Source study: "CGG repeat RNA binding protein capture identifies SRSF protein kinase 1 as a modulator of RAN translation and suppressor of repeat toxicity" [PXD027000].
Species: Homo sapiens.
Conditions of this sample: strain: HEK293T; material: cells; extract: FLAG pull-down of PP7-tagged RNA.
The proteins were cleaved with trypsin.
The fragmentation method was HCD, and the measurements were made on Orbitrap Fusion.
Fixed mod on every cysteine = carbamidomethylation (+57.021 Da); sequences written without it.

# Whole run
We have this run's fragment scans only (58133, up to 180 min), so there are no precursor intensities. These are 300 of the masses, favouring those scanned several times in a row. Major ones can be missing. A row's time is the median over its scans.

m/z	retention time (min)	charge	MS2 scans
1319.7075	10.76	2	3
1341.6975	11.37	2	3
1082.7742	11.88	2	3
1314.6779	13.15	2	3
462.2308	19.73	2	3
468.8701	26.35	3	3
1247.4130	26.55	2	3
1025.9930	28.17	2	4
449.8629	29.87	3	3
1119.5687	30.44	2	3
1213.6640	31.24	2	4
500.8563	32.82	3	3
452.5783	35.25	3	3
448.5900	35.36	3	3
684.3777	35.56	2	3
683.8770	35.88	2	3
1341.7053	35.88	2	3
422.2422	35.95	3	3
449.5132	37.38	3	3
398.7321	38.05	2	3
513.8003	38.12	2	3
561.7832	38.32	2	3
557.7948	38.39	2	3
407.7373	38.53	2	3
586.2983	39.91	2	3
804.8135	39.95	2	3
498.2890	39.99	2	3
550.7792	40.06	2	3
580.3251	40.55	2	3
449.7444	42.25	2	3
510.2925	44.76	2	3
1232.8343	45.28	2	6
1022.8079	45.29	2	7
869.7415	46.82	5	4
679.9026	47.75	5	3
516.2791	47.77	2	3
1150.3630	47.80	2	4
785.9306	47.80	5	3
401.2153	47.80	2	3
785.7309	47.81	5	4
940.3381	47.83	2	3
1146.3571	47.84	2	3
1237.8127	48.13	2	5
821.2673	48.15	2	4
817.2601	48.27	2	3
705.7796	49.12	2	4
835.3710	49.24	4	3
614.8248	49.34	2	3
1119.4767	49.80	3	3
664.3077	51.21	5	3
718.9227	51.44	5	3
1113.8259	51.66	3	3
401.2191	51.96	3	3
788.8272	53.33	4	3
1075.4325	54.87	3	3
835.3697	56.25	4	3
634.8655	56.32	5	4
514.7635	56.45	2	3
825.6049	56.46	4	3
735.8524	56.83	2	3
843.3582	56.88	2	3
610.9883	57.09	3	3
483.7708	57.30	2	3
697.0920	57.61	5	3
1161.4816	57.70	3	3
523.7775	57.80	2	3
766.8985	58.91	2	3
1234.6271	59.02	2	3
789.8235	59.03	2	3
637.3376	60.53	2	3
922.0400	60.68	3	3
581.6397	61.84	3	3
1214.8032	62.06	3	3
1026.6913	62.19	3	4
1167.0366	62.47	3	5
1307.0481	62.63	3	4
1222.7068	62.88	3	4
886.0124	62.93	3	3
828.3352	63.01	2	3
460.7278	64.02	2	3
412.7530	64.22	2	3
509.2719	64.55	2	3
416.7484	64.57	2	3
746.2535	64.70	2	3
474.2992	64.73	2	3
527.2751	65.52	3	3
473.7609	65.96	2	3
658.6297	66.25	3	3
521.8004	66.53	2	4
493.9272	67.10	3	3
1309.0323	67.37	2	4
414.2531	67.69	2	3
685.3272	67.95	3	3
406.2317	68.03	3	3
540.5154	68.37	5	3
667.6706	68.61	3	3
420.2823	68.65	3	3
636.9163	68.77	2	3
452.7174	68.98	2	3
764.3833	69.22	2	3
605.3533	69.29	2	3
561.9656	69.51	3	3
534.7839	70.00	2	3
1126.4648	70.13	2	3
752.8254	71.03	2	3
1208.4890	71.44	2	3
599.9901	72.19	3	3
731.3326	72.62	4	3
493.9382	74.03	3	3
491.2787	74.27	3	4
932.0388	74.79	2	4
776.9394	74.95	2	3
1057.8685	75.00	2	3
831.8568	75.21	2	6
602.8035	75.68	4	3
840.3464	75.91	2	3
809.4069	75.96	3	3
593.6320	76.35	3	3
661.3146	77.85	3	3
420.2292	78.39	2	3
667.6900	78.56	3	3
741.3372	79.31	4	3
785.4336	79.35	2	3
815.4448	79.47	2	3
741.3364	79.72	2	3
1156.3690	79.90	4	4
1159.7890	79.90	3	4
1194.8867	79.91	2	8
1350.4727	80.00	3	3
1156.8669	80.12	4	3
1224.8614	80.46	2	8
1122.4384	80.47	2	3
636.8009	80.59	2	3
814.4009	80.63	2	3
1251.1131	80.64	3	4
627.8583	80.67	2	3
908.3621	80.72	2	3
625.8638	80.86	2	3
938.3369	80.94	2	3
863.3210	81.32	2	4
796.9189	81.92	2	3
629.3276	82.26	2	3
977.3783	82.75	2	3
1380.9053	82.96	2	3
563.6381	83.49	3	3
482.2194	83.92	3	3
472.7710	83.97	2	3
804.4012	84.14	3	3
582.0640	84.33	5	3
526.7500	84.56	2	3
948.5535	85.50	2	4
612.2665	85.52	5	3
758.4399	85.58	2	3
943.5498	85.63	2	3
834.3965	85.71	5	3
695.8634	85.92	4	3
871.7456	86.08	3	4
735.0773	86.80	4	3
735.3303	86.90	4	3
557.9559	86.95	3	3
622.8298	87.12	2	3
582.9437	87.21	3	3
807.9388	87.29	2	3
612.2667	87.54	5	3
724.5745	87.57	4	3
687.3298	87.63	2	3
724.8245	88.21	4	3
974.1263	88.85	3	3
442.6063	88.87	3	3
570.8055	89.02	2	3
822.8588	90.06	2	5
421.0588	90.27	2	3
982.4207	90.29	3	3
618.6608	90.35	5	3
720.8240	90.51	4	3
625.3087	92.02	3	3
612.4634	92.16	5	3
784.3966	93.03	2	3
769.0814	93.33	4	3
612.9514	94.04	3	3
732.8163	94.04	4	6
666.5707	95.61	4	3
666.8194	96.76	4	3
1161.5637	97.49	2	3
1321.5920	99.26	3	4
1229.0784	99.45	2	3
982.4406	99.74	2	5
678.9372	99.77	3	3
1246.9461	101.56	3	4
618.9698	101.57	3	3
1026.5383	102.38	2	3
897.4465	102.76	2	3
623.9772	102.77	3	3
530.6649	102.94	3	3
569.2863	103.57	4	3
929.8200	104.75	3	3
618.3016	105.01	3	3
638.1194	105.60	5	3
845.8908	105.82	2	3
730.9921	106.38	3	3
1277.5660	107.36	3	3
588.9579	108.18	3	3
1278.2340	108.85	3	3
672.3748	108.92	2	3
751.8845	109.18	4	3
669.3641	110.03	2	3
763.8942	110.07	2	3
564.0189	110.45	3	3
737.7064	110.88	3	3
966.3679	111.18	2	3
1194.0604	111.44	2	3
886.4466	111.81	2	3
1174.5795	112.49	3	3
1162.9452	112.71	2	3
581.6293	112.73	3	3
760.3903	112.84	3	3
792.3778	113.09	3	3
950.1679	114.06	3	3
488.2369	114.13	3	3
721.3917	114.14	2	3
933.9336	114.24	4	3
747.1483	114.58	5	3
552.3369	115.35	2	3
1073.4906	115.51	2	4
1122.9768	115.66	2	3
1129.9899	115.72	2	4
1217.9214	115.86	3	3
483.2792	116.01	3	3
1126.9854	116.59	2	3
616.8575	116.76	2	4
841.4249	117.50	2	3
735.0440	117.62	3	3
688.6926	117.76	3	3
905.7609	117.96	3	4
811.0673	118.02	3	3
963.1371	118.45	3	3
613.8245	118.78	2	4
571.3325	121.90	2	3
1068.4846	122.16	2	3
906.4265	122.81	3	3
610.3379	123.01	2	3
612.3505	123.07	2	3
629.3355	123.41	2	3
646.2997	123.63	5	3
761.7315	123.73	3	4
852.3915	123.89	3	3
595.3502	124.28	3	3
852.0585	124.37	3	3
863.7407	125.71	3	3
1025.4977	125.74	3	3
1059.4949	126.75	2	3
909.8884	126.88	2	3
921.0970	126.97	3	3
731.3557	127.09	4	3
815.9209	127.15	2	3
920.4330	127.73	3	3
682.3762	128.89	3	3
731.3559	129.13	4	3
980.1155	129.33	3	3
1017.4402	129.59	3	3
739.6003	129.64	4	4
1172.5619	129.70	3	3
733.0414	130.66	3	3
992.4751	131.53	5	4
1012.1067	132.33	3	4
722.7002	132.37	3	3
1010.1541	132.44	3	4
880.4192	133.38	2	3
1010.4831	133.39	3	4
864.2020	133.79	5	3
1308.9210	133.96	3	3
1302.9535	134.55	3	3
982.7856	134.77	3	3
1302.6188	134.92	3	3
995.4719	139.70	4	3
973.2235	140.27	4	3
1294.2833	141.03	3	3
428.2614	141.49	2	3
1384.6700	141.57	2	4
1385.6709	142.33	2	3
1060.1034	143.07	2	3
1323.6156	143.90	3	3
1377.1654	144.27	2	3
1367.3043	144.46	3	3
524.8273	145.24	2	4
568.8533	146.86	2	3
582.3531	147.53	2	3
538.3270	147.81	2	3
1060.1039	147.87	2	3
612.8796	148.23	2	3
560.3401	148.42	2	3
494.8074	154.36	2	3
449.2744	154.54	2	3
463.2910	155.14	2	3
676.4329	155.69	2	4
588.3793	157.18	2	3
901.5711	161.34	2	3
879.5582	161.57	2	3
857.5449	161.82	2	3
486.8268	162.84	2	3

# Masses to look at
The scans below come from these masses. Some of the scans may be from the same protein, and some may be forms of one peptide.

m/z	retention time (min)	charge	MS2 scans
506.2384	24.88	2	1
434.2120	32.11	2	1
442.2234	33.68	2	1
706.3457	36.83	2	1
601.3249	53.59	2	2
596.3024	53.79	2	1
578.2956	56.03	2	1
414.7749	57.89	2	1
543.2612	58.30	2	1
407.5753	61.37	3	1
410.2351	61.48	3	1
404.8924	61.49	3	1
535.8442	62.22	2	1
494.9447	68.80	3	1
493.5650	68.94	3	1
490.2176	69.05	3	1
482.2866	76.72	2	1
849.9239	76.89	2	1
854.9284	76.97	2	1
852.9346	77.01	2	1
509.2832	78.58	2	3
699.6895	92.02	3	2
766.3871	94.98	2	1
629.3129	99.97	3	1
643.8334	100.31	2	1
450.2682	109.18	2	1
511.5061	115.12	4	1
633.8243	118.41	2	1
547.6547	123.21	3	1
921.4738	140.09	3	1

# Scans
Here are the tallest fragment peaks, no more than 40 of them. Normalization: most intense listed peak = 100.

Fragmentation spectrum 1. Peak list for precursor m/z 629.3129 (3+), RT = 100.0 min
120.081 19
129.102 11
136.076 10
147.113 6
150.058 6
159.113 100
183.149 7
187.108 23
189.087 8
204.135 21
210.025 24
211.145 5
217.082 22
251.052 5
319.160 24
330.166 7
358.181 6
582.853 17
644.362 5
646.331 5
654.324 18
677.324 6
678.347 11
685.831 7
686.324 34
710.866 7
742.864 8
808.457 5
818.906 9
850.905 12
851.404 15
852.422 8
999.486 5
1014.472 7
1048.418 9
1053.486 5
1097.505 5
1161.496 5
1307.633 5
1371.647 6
Peak assignments:
- 678.347: y6+
- 852.422: y8+ +SS
- 999.486: y9+ +F
- 120.081: imm. F
Assignment: SK[Label:2H(4)]GFGFVCFSSPEEATK[Label:2H(4)], 40%; else something else, 60%
Protein: Polyadenylate-binding protein 1 (PABPC1, P11940) (or a close relative), if the peptide is right

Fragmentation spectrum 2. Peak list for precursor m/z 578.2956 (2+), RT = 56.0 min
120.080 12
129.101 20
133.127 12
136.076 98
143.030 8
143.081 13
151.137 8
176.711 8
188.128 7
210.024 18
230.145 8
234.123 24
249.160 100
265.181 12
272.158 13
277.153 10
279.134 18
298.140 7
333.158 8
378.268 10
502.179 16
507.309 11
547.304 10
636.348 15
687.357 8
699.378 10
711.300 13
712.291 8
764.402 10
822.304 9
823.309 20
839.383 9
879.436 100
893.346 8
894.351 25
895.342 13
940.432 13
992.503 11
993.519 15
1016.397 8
Peak assignments:
- 151.137: y1+ +K[Label:2H(4)]
- 265.181: y2+ +N
- 378.268: y3+ +L
- 507.309: y4+ +E
- 636.348: y5+ +E
- 764.402: y6+ +Q
- 879.436: y7+ +D
- 992.503: y8+ +I
- 277.153: b2+ +YI
- 133.127: y1-H2O+
- 249.160: a2+
- 502.179: internal DQEE
- 136.076: imm. Y
Assignment: YIDQEELNK[Label:2H(4)], 99%
Protein: Heat shock protein HSP 90-alpha (HSP90AA1, P07900) (or a close relative)

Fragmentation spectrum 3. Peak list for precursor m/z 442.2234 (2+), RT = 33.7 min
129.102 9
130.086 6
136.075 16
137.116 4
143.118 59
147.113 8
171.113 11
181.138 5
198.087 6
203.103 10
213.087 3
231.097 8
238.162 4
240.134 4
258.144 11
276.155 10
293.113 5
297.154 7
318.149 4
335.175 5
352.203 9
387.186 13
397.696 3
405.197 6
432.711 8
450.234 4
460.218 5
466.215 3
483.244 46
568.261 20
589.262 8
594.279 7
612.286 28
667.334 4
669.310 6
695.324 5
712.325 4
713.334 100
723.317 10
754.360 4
Peak assignments:
- 181.138: y1+ +R[Label:13C(6)]
- 238.162: y2+ +G
- 352.203: y3+ +N
- 483.244: y4+ +M
- 612.286: y5+ +E
- 713.334: y6+ +T
- 171.113: b2+ +AV
- 335.175: y3-NH3+
- 466.215: y4-NH3+
- 594.279: y5-H2O+
- 695.324: y6-H2O+
- 397.696: y7-H2O++
- 143.118: a2+
- 203.103: internal TE-CO
- 213.087: internal TE-H2O
- 231.097: internal TE
Assignment: AVTEMNGR[Label:13C(6)], 99%
Protein: Polyadenylate-binding protein 1 (PABPC1, P11940) (or a close relative)

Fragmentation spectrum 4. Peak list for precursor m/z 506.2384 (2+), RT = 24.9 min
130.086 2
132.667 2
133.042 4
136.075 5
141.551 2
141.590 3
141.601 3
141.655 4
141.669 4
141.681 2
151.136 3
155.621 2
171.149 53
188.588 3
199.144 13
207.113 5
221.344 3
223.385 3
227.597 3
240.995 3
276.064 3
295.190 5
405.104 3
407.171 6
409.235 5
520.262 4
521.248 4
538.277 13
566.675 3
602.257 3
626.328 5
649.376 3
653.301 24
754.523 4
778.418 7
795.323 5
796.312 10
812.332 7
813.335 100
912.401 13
Peak assignments:
- 151.136: y1+ +K[Label:2H(4)]
- 295.190: y3+ +GS
- 409.235: y4+ +N
- 538.277: y5+ +E
- 653.301: y6+ +D
- 813.335: y7+ +C
- 407.171: y7++
- 912.401: y8+ +V
- 199.144: b2+ +VV
- 520.262: y5-H2O+
- 521.248: y5-NH3+
- 795.323: y7-H2O+
- 796.312: y7-NH3+
- 171.149: a2+
- 276.064: internal CD
- 133.042: imm. C(cam)
Assignment: VVCDENGSK[Label:2H(4)], 99%
Protein: Polyadenylate-binding protein 1 (PABPC1, P11940) (or a close relative)

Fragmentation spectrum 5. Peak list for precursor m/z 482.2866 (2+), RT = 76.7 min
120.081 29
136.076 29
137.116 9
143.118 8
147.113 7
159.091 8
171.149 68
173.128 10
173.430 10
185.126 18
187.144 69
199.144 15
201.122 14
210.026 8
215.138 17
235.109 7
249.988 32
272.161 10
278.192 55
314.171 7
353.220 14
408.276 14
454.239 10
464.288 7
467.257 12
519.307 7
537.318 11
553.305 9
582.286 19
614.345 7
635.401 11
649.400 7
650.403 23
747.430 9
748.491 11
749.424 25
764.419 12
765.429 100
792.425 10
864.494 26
Peak assignments:
- 408.276: y4+
- 537.318: y5+ +E
- 650.403: y6+ +L
- 765.429: y7+ +D
- 864.494: y8+ +V
- 199.144: b2+ +VV
- 314.171: b3+ +D
- 519.307: y5-H2O+
- 171.149: a2+
Assignment: VVDLEGSLK[Label:2H(4)], 99%
Protein: Leucine-rich repeat-containing protein 47 (LRRC47, Q8N1G4)

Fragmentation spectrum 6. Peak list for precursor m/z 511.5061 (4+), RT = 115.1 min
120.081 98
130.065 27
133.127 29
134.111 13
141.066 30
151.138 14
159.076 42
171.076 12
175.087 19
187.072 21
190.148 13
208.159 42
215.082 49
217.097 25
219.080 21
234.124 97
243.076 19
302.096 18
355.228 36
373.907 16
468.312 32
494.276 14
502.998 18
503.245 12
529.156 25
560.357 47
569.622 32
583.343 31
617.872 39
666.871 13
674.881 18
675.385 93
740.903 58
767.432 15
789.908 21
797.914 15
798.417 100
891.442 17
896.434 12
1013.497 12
Peak assignments:
- 151.138: y1+ +K[Label:2H(4)]
- 208.159: y2+ +G
- 355.228: y3+ +F
- 468.312: y4+ +L
- 583.343: y5+ +D
- 560.357: y9++
- 373.907: y9+++
- 617.872: y10++ +D
- 675.385: y11++ +D
- 740.903: y12++ +M
- 494.276: y12+++
- 798.417: y13++ +D
- 891.442: y15++ +GE
- 133.127: y1-H2O+
- 134.111: y1-NH3+
- 190.148: y2-H2O+
- 666.871: y11-NH3++
- 789.908: y13-NH3++
- 234.124: a2+
- 159.076: internal GE-CO
- 187.072: internal GE
- 302.096: internal GED
- 120.081: imm. F
Assignment: NFGEDMDDER[Label:13C(6)]LK[Label:2H(4)]DLFGK[Label:2H(4)], 99%
Protein: Polyadenylate-binding protein 1 (PABPC1, P11940) (or a close relative)

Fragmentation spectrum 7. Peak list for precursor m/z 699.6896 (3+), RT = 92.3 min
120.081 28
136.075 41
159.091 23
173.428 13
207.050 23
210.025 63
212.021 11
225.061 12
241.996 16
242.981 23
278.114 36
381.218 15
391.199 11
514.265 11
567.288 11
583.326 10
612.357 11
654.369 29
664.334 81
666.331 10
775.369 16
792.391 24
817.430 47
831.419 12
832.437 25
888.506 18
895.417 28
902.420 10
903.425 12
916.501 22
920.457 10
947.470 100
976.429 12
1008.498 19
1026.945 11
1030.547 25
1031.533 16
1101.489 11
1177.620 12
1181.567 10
Peak assignments:
- 381.218: y3+ +AER[Label:13C(6)]
- 567.288: y5+ +AD
- 664.334: y6+ +P
- 792.391: y7+ +Q
- 920.457: y8+ +Q
- 1181.567: y10+ +NF
- 583.326: b5+
- 654.369: b6+ +A
- 817.430: b7+ +Y
- 916.501: b8+ +V
- 1030.547: b9+ +N
- 1177.620: b10+ +F
- 775.369: y7-NH3+
- 903.425: y8-NH3+
- 888.506: a8+
- 120.081: imm. F
- 136.075: imm. Y
Assignment: R[Label:13C(6)]SLGYAYVNFQQPADAER[Label:13C(6)], 99%
Protein: Polyadenylate-binding protein 1 (PABPC1, P11940) (or a close relative)

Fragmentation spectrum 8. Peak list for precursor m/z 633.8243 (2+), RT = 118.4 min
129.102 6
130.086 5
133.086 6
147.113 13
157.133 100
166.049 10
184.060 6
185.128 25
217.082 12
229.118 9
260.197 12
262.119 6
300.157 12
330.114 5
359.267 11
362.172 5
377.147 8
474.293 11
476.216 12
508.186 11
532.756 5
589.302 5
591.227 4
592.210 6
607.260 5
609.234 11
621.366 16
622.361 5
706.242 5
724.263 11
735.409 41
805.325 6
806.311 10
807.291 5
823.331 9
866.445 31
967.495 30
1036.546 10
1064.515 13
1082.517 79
Peak assignments:
- 147.113: y1+ +K
- 260.197: y2+ +I
- 359.267: y3+ +V
- 474.293: y4+ +D
- 621.366: y5+ +F
- 735.409: y6+ +N
- 866.445: y7+ +M
- 967.495: y8+ +T
- 1082.517: y9+ +D
- 185.128: b2+ +AL
- 300.157: b3+ +D
- 129.102: y1-H2O+
- 130.086: y1-NH3+
- 1064.515: y9-H2O+
- 532.756: y9-H2O++
- 589.302: y10-H2O++
- 157.133: a2+
- 217.082: internal DT
- 229.118: internal LD
- 262.119: internal NF
- 362.172: internal FDV
- 377.147: internal NFD
- 476.216: internal NFDV
- 508.186: internal MNFD
Assignment: ALDTMNFDVIK, 99%
Protein: Polyadenylate-binding protein 1 (PABPC1, P11940) (or a close relative)

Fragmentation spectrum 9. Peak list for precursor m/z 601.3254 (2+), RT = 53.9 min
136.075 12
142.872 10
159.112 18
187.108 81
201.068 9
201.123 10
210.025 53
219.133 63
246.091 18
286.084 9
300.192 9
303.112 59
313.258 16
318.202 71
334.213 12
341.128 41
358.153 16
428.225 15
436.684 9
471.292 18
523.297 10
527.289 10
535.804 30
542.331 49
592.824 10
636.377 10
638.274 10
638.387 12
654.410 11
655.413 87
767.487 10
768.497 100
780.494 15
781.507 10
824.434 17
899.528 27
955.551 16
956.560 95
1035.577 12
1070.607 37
Peak assignments:
- 313.258: y2+ +R[Label:13C(6)]K[Label:2H(4)]
- 542.331: y4+ +ND
- 655.413: y5+ +L
- 768.497: y6+ +L
- 956.560: y8+ +GM
- 1070.607: y9+ +N
- 535.804: y9++
- 246.091: b2+ +MN
- 303.112: b3+ +G
- 638.387: y5-NH3+
- 527.289: y9-NH3++
- 286.084: b3-NH3+
Assignment: MNGMLLNDR[Label:13C(6)]K[Label:2H(4)], 99%
Protein: Polyadenylate-binding protein 1 (PABPC1, P11940) (or a close relative)

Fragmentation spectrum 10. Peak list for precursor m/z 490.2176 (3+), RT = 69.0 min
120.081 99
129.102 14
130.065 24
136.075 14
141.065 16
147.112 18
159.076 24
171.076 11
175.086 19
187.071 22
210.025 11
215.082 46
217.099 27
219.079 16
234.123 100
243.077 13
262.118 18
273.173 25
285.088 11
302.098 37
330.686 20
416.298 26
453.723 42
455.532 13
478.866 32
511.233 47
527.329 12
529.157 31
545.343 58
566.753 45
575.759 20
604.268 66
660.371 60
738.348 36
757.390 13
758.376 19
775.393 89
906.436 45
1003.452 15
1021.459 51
Against scan 6, the neutral mass is about 574.36 Da lighter. Shifted by that mass, divided by the ion's charge: that scan's y9++ to 273.173 (y4++ here), y10++ to 330.686 (y5++ here), y12++ to 453.723 (y7++ here), y13++ to 511.233 (y8++ here), y15++ to 604.268 (y10++ here).
Peak assignments:
- 147.112: y1+ +K
- 416.298: y3+ +RL
- 545.343: y4+ +E
- 273.173: y4++
- 660.371: y5+ +D
- 330.686: y5++
- 775.393: y6+ +D
- 906.436: y7+ +M
- 453.723: y7++
- 1021.459: y8+ +D
- 511.233: y8++
- 575.759: y9++ +E
- 604.268: y10++ +G
- 262.118: b2+ +NF
- 129.102: y1-H2O+
- 527.329: y4-H2O+
- 757.390: y6-H2O+
- 758.376: y6-NH3+
- 1003.452: y8-H2O+
- 566.753: y9-H2O++
- 234.123: a2+
- 159.076: internal GE-CO
- 187.071: internal GE
- 302.098: internal GED
- 120.081: imm. F
Assignment: NFGEDMDDERLK, 99%
Protein: Polyadenylate-binding protein 1 (PABPC1, P11940) (or a close relative)

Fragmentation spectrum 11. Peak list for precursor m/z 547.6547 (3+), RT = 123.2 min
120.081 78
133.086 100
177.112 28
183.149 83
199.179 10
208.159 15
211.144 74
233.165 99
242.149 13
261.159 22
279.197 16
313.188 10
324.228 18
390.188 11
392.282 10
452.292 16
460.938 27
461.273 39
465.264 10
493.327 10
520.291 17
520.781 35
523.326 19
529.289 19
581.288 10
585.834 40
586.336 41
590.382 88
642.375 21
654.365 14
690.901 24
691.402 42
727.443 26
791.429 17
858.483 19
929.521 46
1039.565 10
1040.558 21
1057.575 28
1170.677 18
Peak assignments:
- 208.159: y2+ +GK[Label:2H(4)]
- 279.197: y3+ +A
- 392.282: y4+ +L
- 493.327: y5+ +T
- 590.382: y6+ +P
- 727.443: y7+ +H
- 858.483: y8+ +M
- 929.521: y9+ +A
- 465.264: y9++
- 1057.575: y10+ +Q
- 529.289: y10++
- 1170.677: y11+ +I
- 585.834: y11++
- 642.375: y12++ +L
- 690.901: y13++ +P
- 460.938: y13+++
- 261.159: b2+ +LF
- 1039.565: y10-H2O+
- 1040.558: y10-NH3+
- 520.291: y10-H2O++
- 520.781: y10-NH3++
- 233.165: a2+
- 183.149: internal PL-CO
- 211.144: internal PL
- 242.149: internal IQ
- 313.188: internal IQA
- 324.228: internal PLI
- 523.326: internal PLIQA
- 654.365: internal PLIQAM
- 120.081: imm. F
- 461.273: y13+++ isotope
- 586.336: y11++ isotope
Assignment: LFPLIQAMHPTLAGK[Label:2H(4)], 99%
Protein: Polyadenylate-binding protein 1 (PABPC1, P11940) (or a close relative)

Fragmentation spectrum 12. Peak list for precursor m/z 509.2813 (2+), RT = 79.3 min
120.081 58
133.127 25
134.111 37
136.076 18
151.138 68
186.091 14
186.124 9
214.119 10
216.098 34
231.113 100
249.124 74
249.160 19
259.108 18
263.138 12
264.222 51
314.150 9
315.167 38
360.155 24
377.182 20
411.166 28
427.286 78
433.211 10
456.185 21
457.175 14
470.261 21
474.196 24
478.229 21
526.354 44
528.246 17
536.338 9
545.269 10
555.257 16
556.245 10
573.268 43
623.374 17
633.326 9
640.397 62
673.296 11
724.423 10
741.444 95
Peak assignments:
- 151.138: y1+ +K[Label:2H(4)]
- 264.222: y2+ +I
- 427.286: y3+ +Y
- 526.354: y4+ +V
- 640.397: y5+ +N
- 741.444: y6+ +T
- 133.127: y1-H2O+
- 134.111: y1-NH3+
- 623.374: y5-NH3+
- 724.423: y6-NH3+
- 259.108: b2-H2O+
- 360.155: b3-H2O+
- 474.196: b4-H2O+
- 573.268: b5-H2O+
- 249.124: a2+
- 186.124: internal NV-CO
- 214.119: internal NV
- 216.098: internal TN
- 263.138: internal VY
- 315.167: internal TNV
- 377.182: internal NVY
- 478.229: internal TNVY
- 120.081: imm. F
- 136.076: imm. Y
Assignment: EFTNVYIK[Label:2H(4)], 99%
Protein: Polyadenylate-binding protein 1 (PABPC1, P11940) (or a close relative)

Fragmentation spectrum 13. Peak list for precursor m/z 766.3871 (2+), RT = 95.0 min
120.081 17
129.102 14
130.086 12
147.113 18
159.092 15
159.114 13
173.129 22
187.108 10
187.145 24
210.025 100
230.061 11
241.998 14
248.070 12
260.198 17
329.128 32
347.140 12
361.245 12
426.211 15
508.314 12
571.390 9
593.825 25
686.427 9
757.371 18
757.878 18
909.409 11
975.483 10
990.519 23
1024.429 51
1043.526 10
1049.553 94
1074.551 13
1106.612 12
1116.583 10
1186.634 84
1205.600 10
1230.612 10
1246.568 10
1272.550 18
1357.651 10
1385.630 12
Peak assignments:
- 571.390: y5+
- 686.427: y6+ +D
- 1116.583: y9+ +DWE
- 1230.612: y10+ +N
- 173.129: a2+
- 757.371: prec-H2O++
- 757.878: prec-NH3++
- 159.092: imm. W
Assignment: SLTNDWEDHLAVK[Label:2H(4)], 35%; else something else, 65%
Protein: Heat shock protein HSP 90-alpha (HSP90AA1, P07900) (or a close relative), if the peptide is right

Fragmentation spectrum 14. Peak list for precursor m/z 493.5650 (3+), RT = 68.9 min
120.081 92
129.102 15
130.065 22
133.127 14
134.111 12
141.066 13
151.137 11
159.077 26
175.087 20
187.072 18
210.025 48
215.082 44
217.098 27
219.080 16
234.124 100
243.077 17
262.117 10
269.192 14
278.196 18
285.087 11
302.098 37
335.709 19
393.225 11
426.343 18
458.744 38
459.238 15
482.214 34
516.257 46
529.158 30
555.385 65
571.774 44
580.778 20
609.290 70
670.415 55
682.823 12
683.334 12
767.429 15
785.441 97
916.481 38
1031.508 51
Against scan 6, the neutral mass is about 564.32 Da lighter. Recurring here: scan 6's y1+. Moved by the same mass, divided by the ion's charge: that scan's y9++ to 278.196 (y4++ here), y10++ to 335.709 (y5++ here), y11++ to 393.225 (y6++ here), y12++ to 458.744 (y7++ here), y13++ to 516.257 (y8++ here).
Peak assignments:
- 151.137: y1+ +K[Label:2H(4)]
- 426.343: y3+ +R[Label:13C(6)]L
- 555.385: y4+ +E
- 278.196: y4++
- 670.415: y5+ +D
- 335.709: y5++
- 785.441: y6+ +D
- 393.225: y6++
- 916.481: y7+ +M
- 458.744: y7++
- 1031.508: y8+ +D
- 516.257: y8++
- 580.778: y9++ +E
- 609.290: y10++ +G
- 682.823: y11++ +F
- 262.117: b2+ +NF
- 133.127: y1-H2O+
- 134.111: y1-NH3+
- 269.192: y4-H2O++
- 767.429: y6-H2O+
- 571.774: y9-H2O++
- 234.124: a2+
- 159.077: internal GE-CO
- 187.072: internal GE
- 302.098: internal GED
- 120.081: imm. F
Assignment: NFGEDMDDER[Label:13C(6)]LK[Label:2H(4)], 99%
Protein: Polyadenylate-binding protein 1 (PABPC1, P11940) (or a close relative)

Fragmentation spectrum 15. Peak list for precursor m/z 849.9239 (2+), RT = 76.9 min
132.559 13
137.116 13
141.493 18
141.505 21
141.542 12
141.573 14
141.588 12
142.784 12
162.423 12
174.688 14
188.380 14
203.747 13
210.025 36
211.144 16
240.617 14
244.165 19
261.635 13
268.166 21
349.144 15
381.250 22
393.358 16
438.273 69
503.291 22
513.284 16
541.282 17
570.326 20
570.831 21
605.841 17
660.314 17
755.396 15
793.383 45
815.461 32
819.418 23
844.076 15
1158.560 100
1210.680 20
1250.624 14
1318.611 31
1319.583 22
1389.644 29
Peak assignments:
- 503.291: y5+
- 819.418: y8+ +CGV
- 1158.560: y11+ +PNQ
- 1318.611: y12+ +C
- 1389.644: y13+ +A
- 793.383: y15++ +PV
- 211.144: b2+ +LP
- 381.250: b4+ +VA
- 541.282: b5+ +C
- 513.284: a5+
- 268.166: internal PVA
Assignment: LPVACPNQCGVGTVAR, 90%
Protein: TNF receptor-associated factor 4 (TRAF4, Q9BUZ4)

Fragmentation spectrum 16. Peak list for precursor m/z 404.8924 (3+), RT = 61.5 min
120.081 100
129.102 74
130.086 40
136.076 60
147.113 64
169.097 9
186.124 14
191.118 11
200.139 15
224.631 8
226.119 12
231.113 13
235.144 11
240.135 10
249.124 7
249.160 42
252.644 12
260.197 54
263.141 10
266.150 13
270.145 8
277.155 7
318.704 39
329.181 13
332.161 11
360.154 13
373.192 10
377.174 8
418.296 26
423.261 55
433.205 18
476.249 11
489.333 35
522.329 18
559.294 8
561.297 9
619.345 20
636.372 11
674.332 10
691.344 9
Peak assignments:
- 147.113: y1+ +K
- 260.197: y2+ +I
- 423.261: y3+ +Y
- 522.329: y4+ +V
- 636.372: y5+ +N
- 200.139: b2+ +AK
- 329.181: b3+ +E
- 476.249: b4+ +F
- 691.344: b6+ +TN
- 129.102: y1-H2O+
- 130.086: y1-NH3+
- 619.345: y5-NH3+
- 231.113: internal FT-H2O
- 235.144: internal VY-CO
- 249.124: internal FT
- 249.160: internal YI-CO
- 263.141: internal VY
- 277.155: internal YI
- 120.081: imm. F
- 136.076: imm. Y
Assignment: AKEFTNVYIK, 99%
Protein: Polyadenylate-binding protein 1 (PABPC1, P11940) (or a close relative)

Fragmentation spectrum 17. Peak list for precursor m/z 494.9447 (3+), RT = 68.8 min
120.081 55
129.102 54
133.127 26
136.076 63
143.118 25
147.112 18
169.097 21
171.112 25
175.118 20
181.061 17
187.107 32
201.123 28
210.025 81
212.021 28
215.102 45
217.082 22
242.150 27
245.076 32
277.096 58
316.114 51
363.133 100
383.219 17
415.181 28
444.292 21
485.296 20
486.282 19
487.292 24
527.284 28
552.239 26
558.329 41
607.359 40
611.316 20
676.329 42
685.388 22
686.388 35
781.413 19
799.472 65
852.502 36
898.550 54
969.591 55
Peak assignments:
- 487.292: y4+
- 558.329: y5+ +A
- 686.388: y6+ +Q
- 799.472: y7+ +L
- 485.296: y9++ +AV
- 215.102: b2+ +VD
- 415.181: b4+ +EA
- 133.127: y1-H2O+
- 187.107: a2+
- 242.150: internal AVA
- 316.114: internal DEA
Assignment: VDEAVAVLQAHQAK[Label:2H(4)], 99%
Protein: Polyadenylate-binding protein 1 (PABPC1, P11940) (or a close relative)

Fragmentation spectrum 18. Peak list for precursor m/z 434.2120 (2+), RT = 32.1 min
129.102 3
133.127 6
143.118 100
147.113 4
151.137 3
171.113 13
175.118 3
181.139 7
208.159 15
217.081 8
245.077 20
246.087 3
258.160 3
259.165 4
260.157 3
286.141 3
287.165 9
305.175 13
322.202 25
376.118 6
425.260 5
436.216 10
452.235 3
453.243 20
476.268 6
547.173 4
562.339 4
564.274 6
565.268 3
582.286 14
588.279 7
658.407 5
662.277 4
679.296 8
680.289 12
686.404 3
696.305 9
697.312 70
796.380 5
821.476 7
Peak assignments:
- 151.137: y1+ +K[Label:2H(4)]
- 208.159: y2+ +G
- 322.202: y3+ +N
- 453.243: y4+ +M
- 582.286: y5+ +E
- 697.312: y6+ +D
- 796.380: y7+ +V
- 171.113: b2+ +AV
- 286.141: b3+ +D
- 133.127: y1-H2O+
- 305.175: y3-NH3+
- 436.216: y4-NH3+
- 564.274: y5-H2O+
- 679.296: y6-H2O+
- 680.289: y6-NH3+
- 143.118: a2+
- 217.081: internal DE-CO
- 245.077: internal DE
- 376.118: internal DEM
Assignment: AVDEMNGK[Label:2H(4)], 99%
Protein: Polyadenylate-binding protein 1 (PABPC1, P11940) (or a close relative)

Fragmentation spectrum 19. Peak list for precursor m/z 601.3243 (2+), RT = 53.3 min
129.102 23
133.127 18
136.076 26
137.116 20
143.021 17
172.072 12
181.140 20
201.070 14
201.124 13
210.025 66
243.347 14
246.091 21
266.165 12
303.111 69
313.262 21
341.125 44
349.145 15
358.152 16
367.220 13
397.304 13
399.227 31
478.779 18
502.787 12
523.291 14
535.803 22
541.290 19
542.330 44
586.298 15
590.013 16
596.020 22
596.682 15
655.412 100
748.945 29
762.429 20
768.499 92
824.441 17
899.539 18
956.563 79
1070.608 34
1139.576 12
The same precursor as scan 9. The peaks in common include scan 9's b3+, y2+, y4+, y5+, y6+, y8+, y9+ and y9++.
Peak assignments:
- 313.262: y2+ +R[Label:13C(6)]K[Label:2H(4)]
- 542.330: y4+ +ND
- 655.412: y5+ +L
- 768.499: y6+ +L
- 899.539: y7+ +M
- 956.563: y8+ +G
- 478.779: y8++
- 1070.608: y9+ +N
- 535.803: y9++
- 246.091: b2+ +MN
- 303.111: b3+ +G
- 133.127: y1-H2O+
- 172.072: internal NG
Assignment: MNGMLLNDR[Label:13C(6)]K[Label:2H(4)], 99%
Protein: Polyadenylate-binding protein 1 (PABPC1, P11940) (or a close relative)

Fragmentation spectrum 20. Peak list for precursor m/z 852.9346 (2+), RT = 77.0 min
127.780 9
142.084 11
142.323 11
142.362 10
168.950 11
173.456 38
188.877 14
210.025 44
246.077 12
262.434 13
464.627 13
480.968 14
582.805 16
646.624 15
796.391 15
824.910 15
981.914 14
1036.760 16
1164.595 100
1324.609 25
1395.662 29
Compared with scan 15, the neutral mass is about 6.02 Da heavier. Shifted by that mass, divided by the ion's charge: scan 15's y11+ to 1164.595, y12+ to 1324.609, y13+ to 1395.662, y15++ to 796.391.
Peak assignments:
- 1164.595: y11+
- 582.805: y11++
- 1324.609: y12+ +C
- 1395.662: y13+ +A
- 796.391: y15++ +PV
Assignment: LPVACPNQCGVGTVAR[Label:13C(6)], 90%
Protein: TNF receptor-associated factor 4 (TRAF4, Q9BUZ4)

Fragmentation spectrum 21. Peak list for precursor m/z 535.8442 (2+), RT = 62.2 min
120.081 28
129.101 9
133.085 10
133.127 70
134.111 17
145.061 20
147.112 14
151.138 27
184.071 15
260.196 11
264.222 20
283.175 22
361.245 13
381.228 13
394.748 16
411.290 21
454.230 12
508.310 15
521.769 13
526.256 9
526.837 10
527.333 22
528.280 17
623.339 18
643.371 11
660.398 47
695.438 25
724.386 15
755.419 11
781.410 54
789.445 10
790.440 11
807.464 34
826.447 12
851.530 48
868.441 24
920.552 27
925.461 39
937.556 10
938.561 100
Peak assignments:
- 151.138: y1+ +K[Label:2H(4)]
- 264.222: y2+ +I
- 411.290: y3+ +F
- 695.438: y6+ +GNI
- 851.530: y8+ +GV
- 938.561: y9+ +S
- 660.398: b7+
- 807.464: b8+ +F
- 920.552: b9+ +I
- 133.127: y1-H2O+
- 134.111: y1-NH3+
- 643.371: b7-NH3+
- 790.440: b8-NH3+
- 526.837: prec-H2O++
- 527.333: prec-NH3++
- 145.061: internal SG
- 120.081: imm. F
Assignment: K[Label:2H(4)]SGVGNIFIK[Label:2H(4)], 99%
Protein: Polyadenylate-binding protein 1 (PABPC1, P11940) (or a close relative)

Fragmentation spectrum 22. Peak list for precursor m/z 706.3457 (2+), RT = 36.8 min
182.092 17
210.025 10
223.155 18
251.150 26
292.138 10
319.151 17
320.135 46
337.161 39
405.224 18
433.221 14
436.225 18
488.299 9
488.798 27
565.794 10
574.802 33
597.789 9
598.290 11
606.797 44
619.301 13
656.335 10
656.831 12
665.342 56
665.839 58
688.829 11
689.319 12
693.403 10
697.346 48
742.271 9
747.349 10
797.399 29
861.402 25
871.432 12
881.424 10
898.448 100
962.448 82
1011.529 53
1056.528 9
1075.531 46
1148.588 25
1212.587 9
Peak assignments:
- 619.301: y4+
- 747.349: y5+ +Q
- 861.402: y6+ +N
- 962.448: y7+ +T
- 1075.531: y8+ +L
- 1212.587: y9+ +H
- 606.797: y9++
- 337.161: b3+ +QAH
- 665.342: b6+ +LTN
- 797.399: y6-CH4SO+
- 898.448: y7-CH4SO+
- 1011.529: y8-CH4SO+
- 1148.588: y9-CH4SO+
- 574.802: y9-CH4SO++
- 597.789: y9-H2O++
- 598.290: y9-NH3++
- 182.092: b2-H2O+
- 319.151: b3-H2O+
- 320.135: b3-NH3+
- 433.221: b4-NH3+
- 697.346: prec-H2O++
- 223.155: internal HL-CO
- 251.150: internal HL
Assignment: QAHLTNQYM[Oxidation]QR[Label:13C(6)], 99%
Protein: Polyadenylate-binding protein 1 (PABPC1, P11940)

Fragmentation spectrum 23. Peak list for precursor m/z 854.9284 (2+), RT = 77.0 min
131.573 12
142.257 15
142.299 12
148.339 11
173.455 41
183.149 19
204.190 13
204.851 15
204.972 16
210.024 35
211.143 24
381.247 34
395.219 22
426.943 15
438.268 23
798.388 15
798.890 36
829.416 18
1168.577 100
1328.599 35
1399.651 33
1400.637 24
Compared with scan 15, this peptide measures about 10.01 Da heavier. Recurring here: that scan's b2+ and b4+. Moved by the same mass, divided by the ion's charge: scan 15's y8+ to 829.416, y11+ to 1168.577, y12+ to 1328.599, y15++ to 798.388.
Peak assignments:
- 829.416: y8+
- 1168.577: y11+ +PNQ
- 1328.599: y12+ +C
- 798.388: y15++ +PVA
- 211.143: b2+ +LP
- 381.247: b4+ +VA
- 438.268: y4-H2O+
- 183.149: a2+
Assignment: LPVACPNQCGVGTVAR[Label:13C(6)15N(4)], 90%
Protein: TNF receptor-associated factor 4 (TRAF4, Q9BUZ4)

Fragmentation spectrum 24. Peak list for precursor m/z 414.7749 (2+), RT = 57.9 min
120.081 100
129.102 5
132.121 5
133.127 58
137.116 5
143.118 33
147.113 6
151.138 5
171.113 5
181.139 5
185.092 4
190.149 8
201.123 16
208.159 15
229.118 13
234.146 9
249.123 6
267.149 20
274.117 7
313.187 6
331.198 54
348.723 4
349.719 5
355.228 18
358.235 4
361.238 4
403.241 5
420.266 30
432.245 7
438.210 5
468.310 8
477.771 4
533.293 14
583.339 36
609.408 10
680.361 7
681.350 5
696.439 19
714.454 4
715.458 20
Against scan 6, the neutral mass is about 1214.46 Da lighter. Recurring here: scan 6's y1+, y2+, y3+, y4+ and y5+.
Peak assignments:
- 151.138: y1+ +K[Label:2H(4)]
- 208.159: y2+ +G
- 355.228: y3+ +F
- 468.310: y4+ +L
- 583.339: y5+ +D
- 715.458: y6+ +K[Label:2H(4)]
- 358.235: y6++
- 361.238: b3+ +LK[Label:2H(4)]D
- 133.127: y1-H2O+
- 190.149: y2-H2O+
- 349.719: y6-NH3++
- 331.198: b6-NH3++
- 201.123: internal DL-CO
- 229.118: internal DL
- 120.081: imm. F
Assignment: LK[Label:2H(4)]DLFGK[Label:2H(4)], 99%
Protein: Polyadenylate-binding protein 1 (PABPC1, P11940) (or a close relative)

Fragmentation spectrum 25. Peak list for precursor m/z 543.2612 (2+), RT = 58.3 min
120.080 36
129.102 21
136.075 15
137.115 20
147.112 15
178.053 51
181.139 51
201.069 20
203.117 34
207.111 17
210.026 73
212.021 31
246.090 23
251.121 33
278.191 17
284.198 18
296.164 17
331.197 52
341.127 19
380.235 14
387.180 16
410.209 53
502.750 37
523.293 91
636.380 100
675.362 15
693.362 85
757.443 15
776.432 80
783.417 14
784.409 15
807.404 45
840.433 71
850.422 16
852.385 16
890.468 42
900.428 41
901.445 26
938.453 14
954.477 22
Compared with scan 19, the neutral mass is about 116.13 Da lighter. Recurring here: scan 19's b2+. Shifted by that mass: scan 19's y7+ to 783.417 (y6+ here), y8+ to 840.433 (y7+ here), y9+ to 954.477 (y8+ here).
Peak assignments:
- 181.139: y1+ +R[Label:13C(6)]
- 296.164: y2+ +D
- 410.209: y3+ +N
- 523.293: y4+ +L
- 636.380: y5+ +L
- 783.417: y6+ +M[Oxidation]
- 840.433: y7+ +G
- 954.477: y8+ +N
- 246.090: b2+ +MN
- 776.432: y7-CH4SO+
Assignment: MNGM[Oxidation]LLNDR[Label:13C(6)], 99%
Protein: Polyadenylate-binding protein 1 (PABPC1, P11940) (or a close relative)

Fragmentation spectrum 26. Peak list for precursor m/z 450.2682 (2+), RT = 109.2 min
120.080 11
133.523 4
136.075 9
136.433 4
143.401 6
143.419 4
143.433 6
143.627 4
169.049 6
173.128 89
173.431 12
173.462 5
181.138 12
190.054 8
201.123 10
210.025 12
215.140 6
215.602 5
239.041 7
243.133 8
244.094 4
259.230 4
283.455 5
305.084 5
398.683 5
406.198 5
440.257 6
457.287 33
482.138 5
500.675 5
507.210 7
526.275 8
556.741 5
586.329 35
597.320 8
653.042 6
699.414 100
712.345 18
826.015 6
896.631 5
Peak assignments:
- 181.138: y1+ +R[Label:13C(6)]
- 457.287: y3+ +YL
- 586.329: y4+ +E
- 699.414: y5+ +L
- 201.123: b2+ +SI
- 440.257: y3-NH3+
- 173.128: a2+
- 215.140: internal LE-CO
- 243.133: internal LE
- 406.198: internal LEY
- 136.075: imm. Y
Assignment: SILEYLR[Label:13C(6)], 95%
Protein: Leucine-rich repeat-containing protein 47 (LRRC47, Q8N1G4)

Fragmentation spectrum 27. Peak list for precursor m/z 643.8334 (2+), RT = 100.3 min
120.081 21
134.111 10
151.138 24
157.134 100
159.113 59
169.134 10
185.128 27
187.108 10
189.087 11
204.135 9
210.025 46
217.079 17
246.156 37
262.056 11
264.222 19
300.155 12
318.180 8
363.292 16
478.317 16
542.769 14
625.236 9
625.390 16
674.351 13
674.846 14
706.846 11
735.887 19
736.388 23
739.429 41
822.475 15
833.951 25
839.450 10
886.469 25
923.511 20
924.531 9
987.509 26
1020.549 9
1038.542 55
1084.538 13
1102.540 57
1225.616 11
Against scan 8, the neutral mass is about 20.02 Da heavier. The peaks in common include scan 8's b2+ and b3+. Shifted by that mass: scan 8's y7+ to 886.469, y8+ to 987.509, y9+ to 1102.540.
Peak assignments:
- 151.138: y1+ +K[Label:2H(4)]
- 264.222: y2+ +I
- 363.292: y3+ +V
- 478.317: y4+ +D
- 625.390: y5+ +F
- 739.429: y6+ +N
- 886.469: y7+ +M[Oxidation]
- 987.509: y8+ +T
- 1102.540: y9+ +D
- 185.128: b2+ +AL
- 300.155: b3+ +D
- 134.111: y1-NH3+
- 923.511: y8-CH4SO+
- 1038.542: y9-CH4SO+
- 1084.538: y9-H2O+
- 542.769: y9-H2O++
- 157.134: a2+
- 120.081: imm. F
Assignment: ALDTM[Oxidation]NFDVIK[Label:2H(4)], 99%
Protein: Polyadenylate-binding protein 1 (PABPC1, P11940) (or a close relative)

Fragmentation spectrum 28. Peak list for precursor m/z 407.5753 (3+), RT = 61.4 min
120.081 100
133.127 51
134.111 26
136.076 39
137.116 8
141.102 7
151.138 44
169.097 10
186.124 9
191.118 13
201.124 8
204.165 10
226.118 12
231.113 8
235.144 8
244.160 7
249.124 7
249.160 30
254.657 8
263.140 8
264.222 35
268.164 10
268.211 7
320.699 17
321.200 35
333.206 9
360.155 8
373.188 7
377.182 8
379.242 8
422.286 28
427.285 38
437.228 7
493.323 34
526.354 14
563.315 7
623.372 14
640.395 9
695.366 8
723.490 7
Relative to scan 12, this peptide measures about 203.16 Da heavier. Recurring here: scan 12's y1+, y2+, y3+, y4+ and y5+.
Peak assignments:
- 151.138: y1+ +K[Label:2H(4)]
- 264.222: y2+ +I
- 427.285: y3+ +Y
- 526.354: y4+ +V
- 640.395: y5+ +N
- 320.699: y5++
- 204.165: b2+ +AK[Label:2H(4)]
- 333.206: b3+ +E
- 695.366: b6+ +FTN
- 133.127: y1-H2O+
- 134.111: y1-NH3+
- 623.372: y5-NH3+
- 563.315: b5-H2O+
- 231.113: internal FT-H2O
- 235.144: internal VY-CO
- 249.124: internal FT
- 263.140: internal VY
- 377.182: internal NVY
- 120.081: imm. F
- 136.076: imm. Y
Assignment: AK[Label:2H(4)]EFTNVYIK[Label:2H(4)], 99%
Protein: Polyadenylate-binding protein 1 (PABPC1, P11940) (or a close relative)

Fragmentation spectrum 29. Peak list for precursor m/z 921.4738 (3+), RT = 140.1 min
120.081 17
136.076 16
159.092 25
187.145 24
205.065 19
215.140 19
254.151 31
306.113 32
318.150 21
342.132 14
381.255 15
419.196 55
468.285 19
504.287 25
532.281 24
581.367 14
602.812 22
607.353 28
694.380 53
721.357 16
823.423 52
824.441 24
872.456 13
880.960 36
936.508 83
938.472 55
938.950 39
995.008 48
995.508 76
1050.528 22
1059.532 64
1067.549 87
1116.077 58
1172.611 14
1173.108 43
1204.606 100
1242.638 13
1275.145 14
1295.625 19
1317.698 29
Peak assignments:
- 381.255: y3+ +SLR[Label:13C(6)]
- 607.353: y5+ +PE
- 694.380: y6+ +S
- 823.423: y7+ +E
- 936.508: y8+ +L
- 1067.549: y9+ +M
- 1204.606: y10+ +H
- 602.812: y10++
- 1317.698: y11+ +L
- 880.960: y15++
- 938.472: y16++ +D
- 995.008: y17++ +I
- 1059.532: y18++ +E
- 1116.077: y19++ +L
- 1172.611: y20++ +L
- 215.140: b2+ +IT
- 419.196: b4+ +GM[Oxidation]
- 532.281: b5+ +L
- 1050.528: y9-NH3+
- 254.151: b3-H2O+
- 468.285: b5-CH4SO+
- 581.367: b6-CH4SO+
- 187.145: a2+
- 504.287: a5+
- 205.065: internal GM[Oxidation]
- 306.113: internal TGM[Oxidation]
- 318.150: internal GM[Oxidation]L
- 995.508: y17++ isotope
Assignment: ITGM[Oxidation]LLEIDNSELLHMLESPESLR[Label:13C(6)], 99%
Protein: Polyadenylate-binding protein 1 (PABPC1, P11940) (or a close relative)

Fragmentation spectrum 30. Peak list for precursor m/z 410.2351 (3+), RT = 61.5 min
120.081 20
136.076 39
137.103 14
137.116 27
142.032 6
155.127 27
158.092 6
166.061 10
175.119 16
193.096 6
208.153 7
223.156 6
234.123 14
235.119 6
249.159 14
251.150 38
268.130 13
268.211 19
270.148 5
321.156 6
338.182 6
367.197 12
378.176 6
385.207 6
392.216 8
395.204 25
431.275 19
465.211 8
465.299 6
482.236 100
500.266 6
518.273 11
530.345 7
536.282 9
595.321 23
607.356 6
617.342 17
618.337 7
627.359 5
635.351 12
Peak assignments:
- 155.127: y1+ +K[Label:13C(6)15N(2)]
- 268.211: y2+ +I
- 431.275: y3+ +Y
- 530.345: y4+ +V
- 208.153: b2+ +AK[Label:13C(6)15N(2)]
- 137.116: y1-H2O+
- 627.359: y5-NH3+
- 234.123: b4-NH3++
- 120.081: imm. F
- 136.076: imm. Y
Assignment: AK[Label:13C(6)15N(2)]EFTNVYIK[Label:13C(6)15N(2)], 99%
Protein: Polyadenylate-binding protein 1 (PABPC1, P11940) (or a close relative)

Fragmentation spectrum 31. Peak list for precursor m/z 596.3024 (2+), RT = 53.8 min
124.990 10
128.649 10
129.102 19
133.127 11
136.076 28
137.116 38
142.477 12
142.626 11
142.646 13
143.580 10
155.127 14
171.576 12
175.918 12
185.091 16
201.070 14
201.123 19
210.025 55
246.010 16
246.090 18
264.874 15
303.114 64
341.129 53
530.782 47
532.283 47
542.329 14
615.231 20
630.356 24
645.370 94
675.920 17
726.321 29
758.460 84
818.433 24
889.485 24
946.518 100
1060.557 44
Compared with scan 19, the neutral mass is about 10.04 Da lighter. Recurring here: scan 19's b2+ and b3+. Moved by the same mass: scan 19's y4+ to 532.283, y5+ to 645.370, y6+ to 758.460, y7+ to 889.485, y8+ to 946.518.
Peak assignments:
- 532.283: y4+
- 645.370: y5+ +L
- 758.460: y6+ +L
- 889.485: y7+ +M
- 946.518: y8+ +G
- 1060.557: y9+ +N
- 530.782: y9++
- 246.090: b2+ +MN
- 303.114: b3+ +G
- 129.102: y1-H2O+
Assignment: MNGMLLNDRK, 99%
Protein: Polyadenylate-binding protein 1 (PABPC1, P11940) (or a close relative)

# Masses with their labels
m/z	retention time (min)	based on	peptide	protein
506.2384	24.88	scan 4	VVCDENGSK[Label:2H(4)]	PABPC1 (or a close relative)
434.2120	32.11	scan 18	AVDEMNGK[Label:2H(4)]	PABPC1 (or a close relative)
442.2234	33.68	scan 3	AVTEMNGR[Label:13C(6)]	PABPC1 (or a close relative)
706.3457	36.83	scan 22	QAHLTNQYM[Oxidation]QR[Label:13C(6)]	PABPC1
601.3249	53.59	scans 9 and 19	MNGMLLNDR[Label:13C(6)]K[Label:2H(4)]	PABPC1 (or a close relative)
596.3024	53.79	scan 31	MNGMLLNDRK	PABPC1 (or a close relative)
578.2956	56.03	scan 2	YIDQEELNK[Label:2H(4)]	HSP90AA1 (or a close relative)
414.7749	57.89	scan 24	LK[Label:2H(4)]DLFGK[Label:2H(4)]	PABPC1 (or a close relative)
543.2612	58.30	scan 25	MNGM[Oxidation]LLNDR[Label:13C(6)]	PABPC1 (or a close relative)
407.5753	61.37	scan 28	AK[Label:2H(4)]EFTNVYIK[Label:2H(4)]	PABPC1 (or a close relative)
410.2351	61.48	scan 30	AK[Label:13C(6)15N(2)]EFTNVYIK[Label:13C(6)15N(2)]	PABPC1 (or a close relative)
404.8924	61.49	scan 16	AKEFTNVYIK	PABPC1 (or a close relative)
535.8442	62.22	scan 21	K[Label:2H(4)]SGVGNIFIK[Label:2H(4)]	PABPC1 (or a close relative)
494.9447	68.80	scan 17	VDEAVAVLQAHQAK[Label:2H(4)]	PABPC1 (or a close relative)
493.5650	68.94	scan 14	NFGEDMDDER[Label:13C(6)]LK[Label:2H(4)]	PABPC1 (or a close relative)
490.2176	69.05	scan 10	NFGEDMDDERLK	PABPC1 (or a close relative)
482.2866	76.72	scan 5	VVDLEGSLK[Label:2H(4)]	LRRC47
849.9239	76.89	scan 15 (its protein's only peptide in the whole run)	LPVACPNQCGVGTVAR	TRAF4 (rests on one peptide)
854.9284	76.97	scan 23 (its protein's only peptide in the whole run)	LPVACPNQCGVGTVAR[Label:13C(6)15N(4)]	TRAF4 (rests on one peptide)
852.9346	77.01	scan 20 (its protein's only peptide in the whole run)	LPVACPNQCGVGTVAR[Label:13C(6)]	TRAF4 (rests on one peptide)
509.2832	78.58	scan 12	EFTNVYIK[Label:2H(4)]	PABPC1 (or a close relative)
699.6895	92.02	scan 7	R[Label:13C(6)]SLGYAYVNFQQPADAER[Label:13C(6)]	PABPC1 (or a close relative)
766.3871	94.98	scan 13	SLTNDWEDHLAVK[Label:2H(4)] (only a guess)	HSP90AA1 (or a close relative), if the peptide is right
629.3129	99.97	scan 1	SK[Label:2H(4)]GFGFVCFSSPEEATK[Label:2H(4)] (only a guess)	PABPC1 (or a close relative), if the peptide is right
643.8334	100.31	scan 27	ALDTM[Oxidation]NFDVIK[Label:2H(4)]	PABPC1 (or a close relative)
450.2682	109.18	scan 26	SILEYLR[Label:13C(6)]	LRRC47
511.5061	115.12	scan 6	NFGEDMDDER[Label:13C(6)]LK[Label:2H(4)]DLFGK[Label:2H(4)]	PABPC1 (or a close relative)
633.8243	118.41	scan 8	ALDTMNFDVIK	PABPC1 (or a close relative)
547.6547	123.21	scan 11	LFPLIQAMHPTLAGK[Label:2H(4)]	PABPC1 (or a close relative)
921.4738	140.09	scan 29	ITGM[Oxidation]LLEIDNSELLHMLESPESLR[Label:13C(6)]	PABPC1 (or a close relative)

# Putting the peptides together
- Scans 3, 4, 6, 7, 8, 9, 10, 11, 12, 14, 16, 17, 18, 19, 21, 22, 24, 25, 27, 28, 29, 30 and 31: 17 peptides of Polyadenylate-binding protein 1 (PABPC1, P11940). These scans cover residues 50-78, 95-104, 130-138, 158-167, 187-213, 247-254, 349-356, 375-385, 566-604 and 607-620 of its 636 residues. 16 of the peptides could also come from a close relative. Scan 1 may belong here too.
- Scans 5 and 26: 2 peptides of Leucine-rich repeat-containing protein 47 (LRRC47, Q8N1G4). These scans cover residues 253-259 and 555-563 of its 583 residues.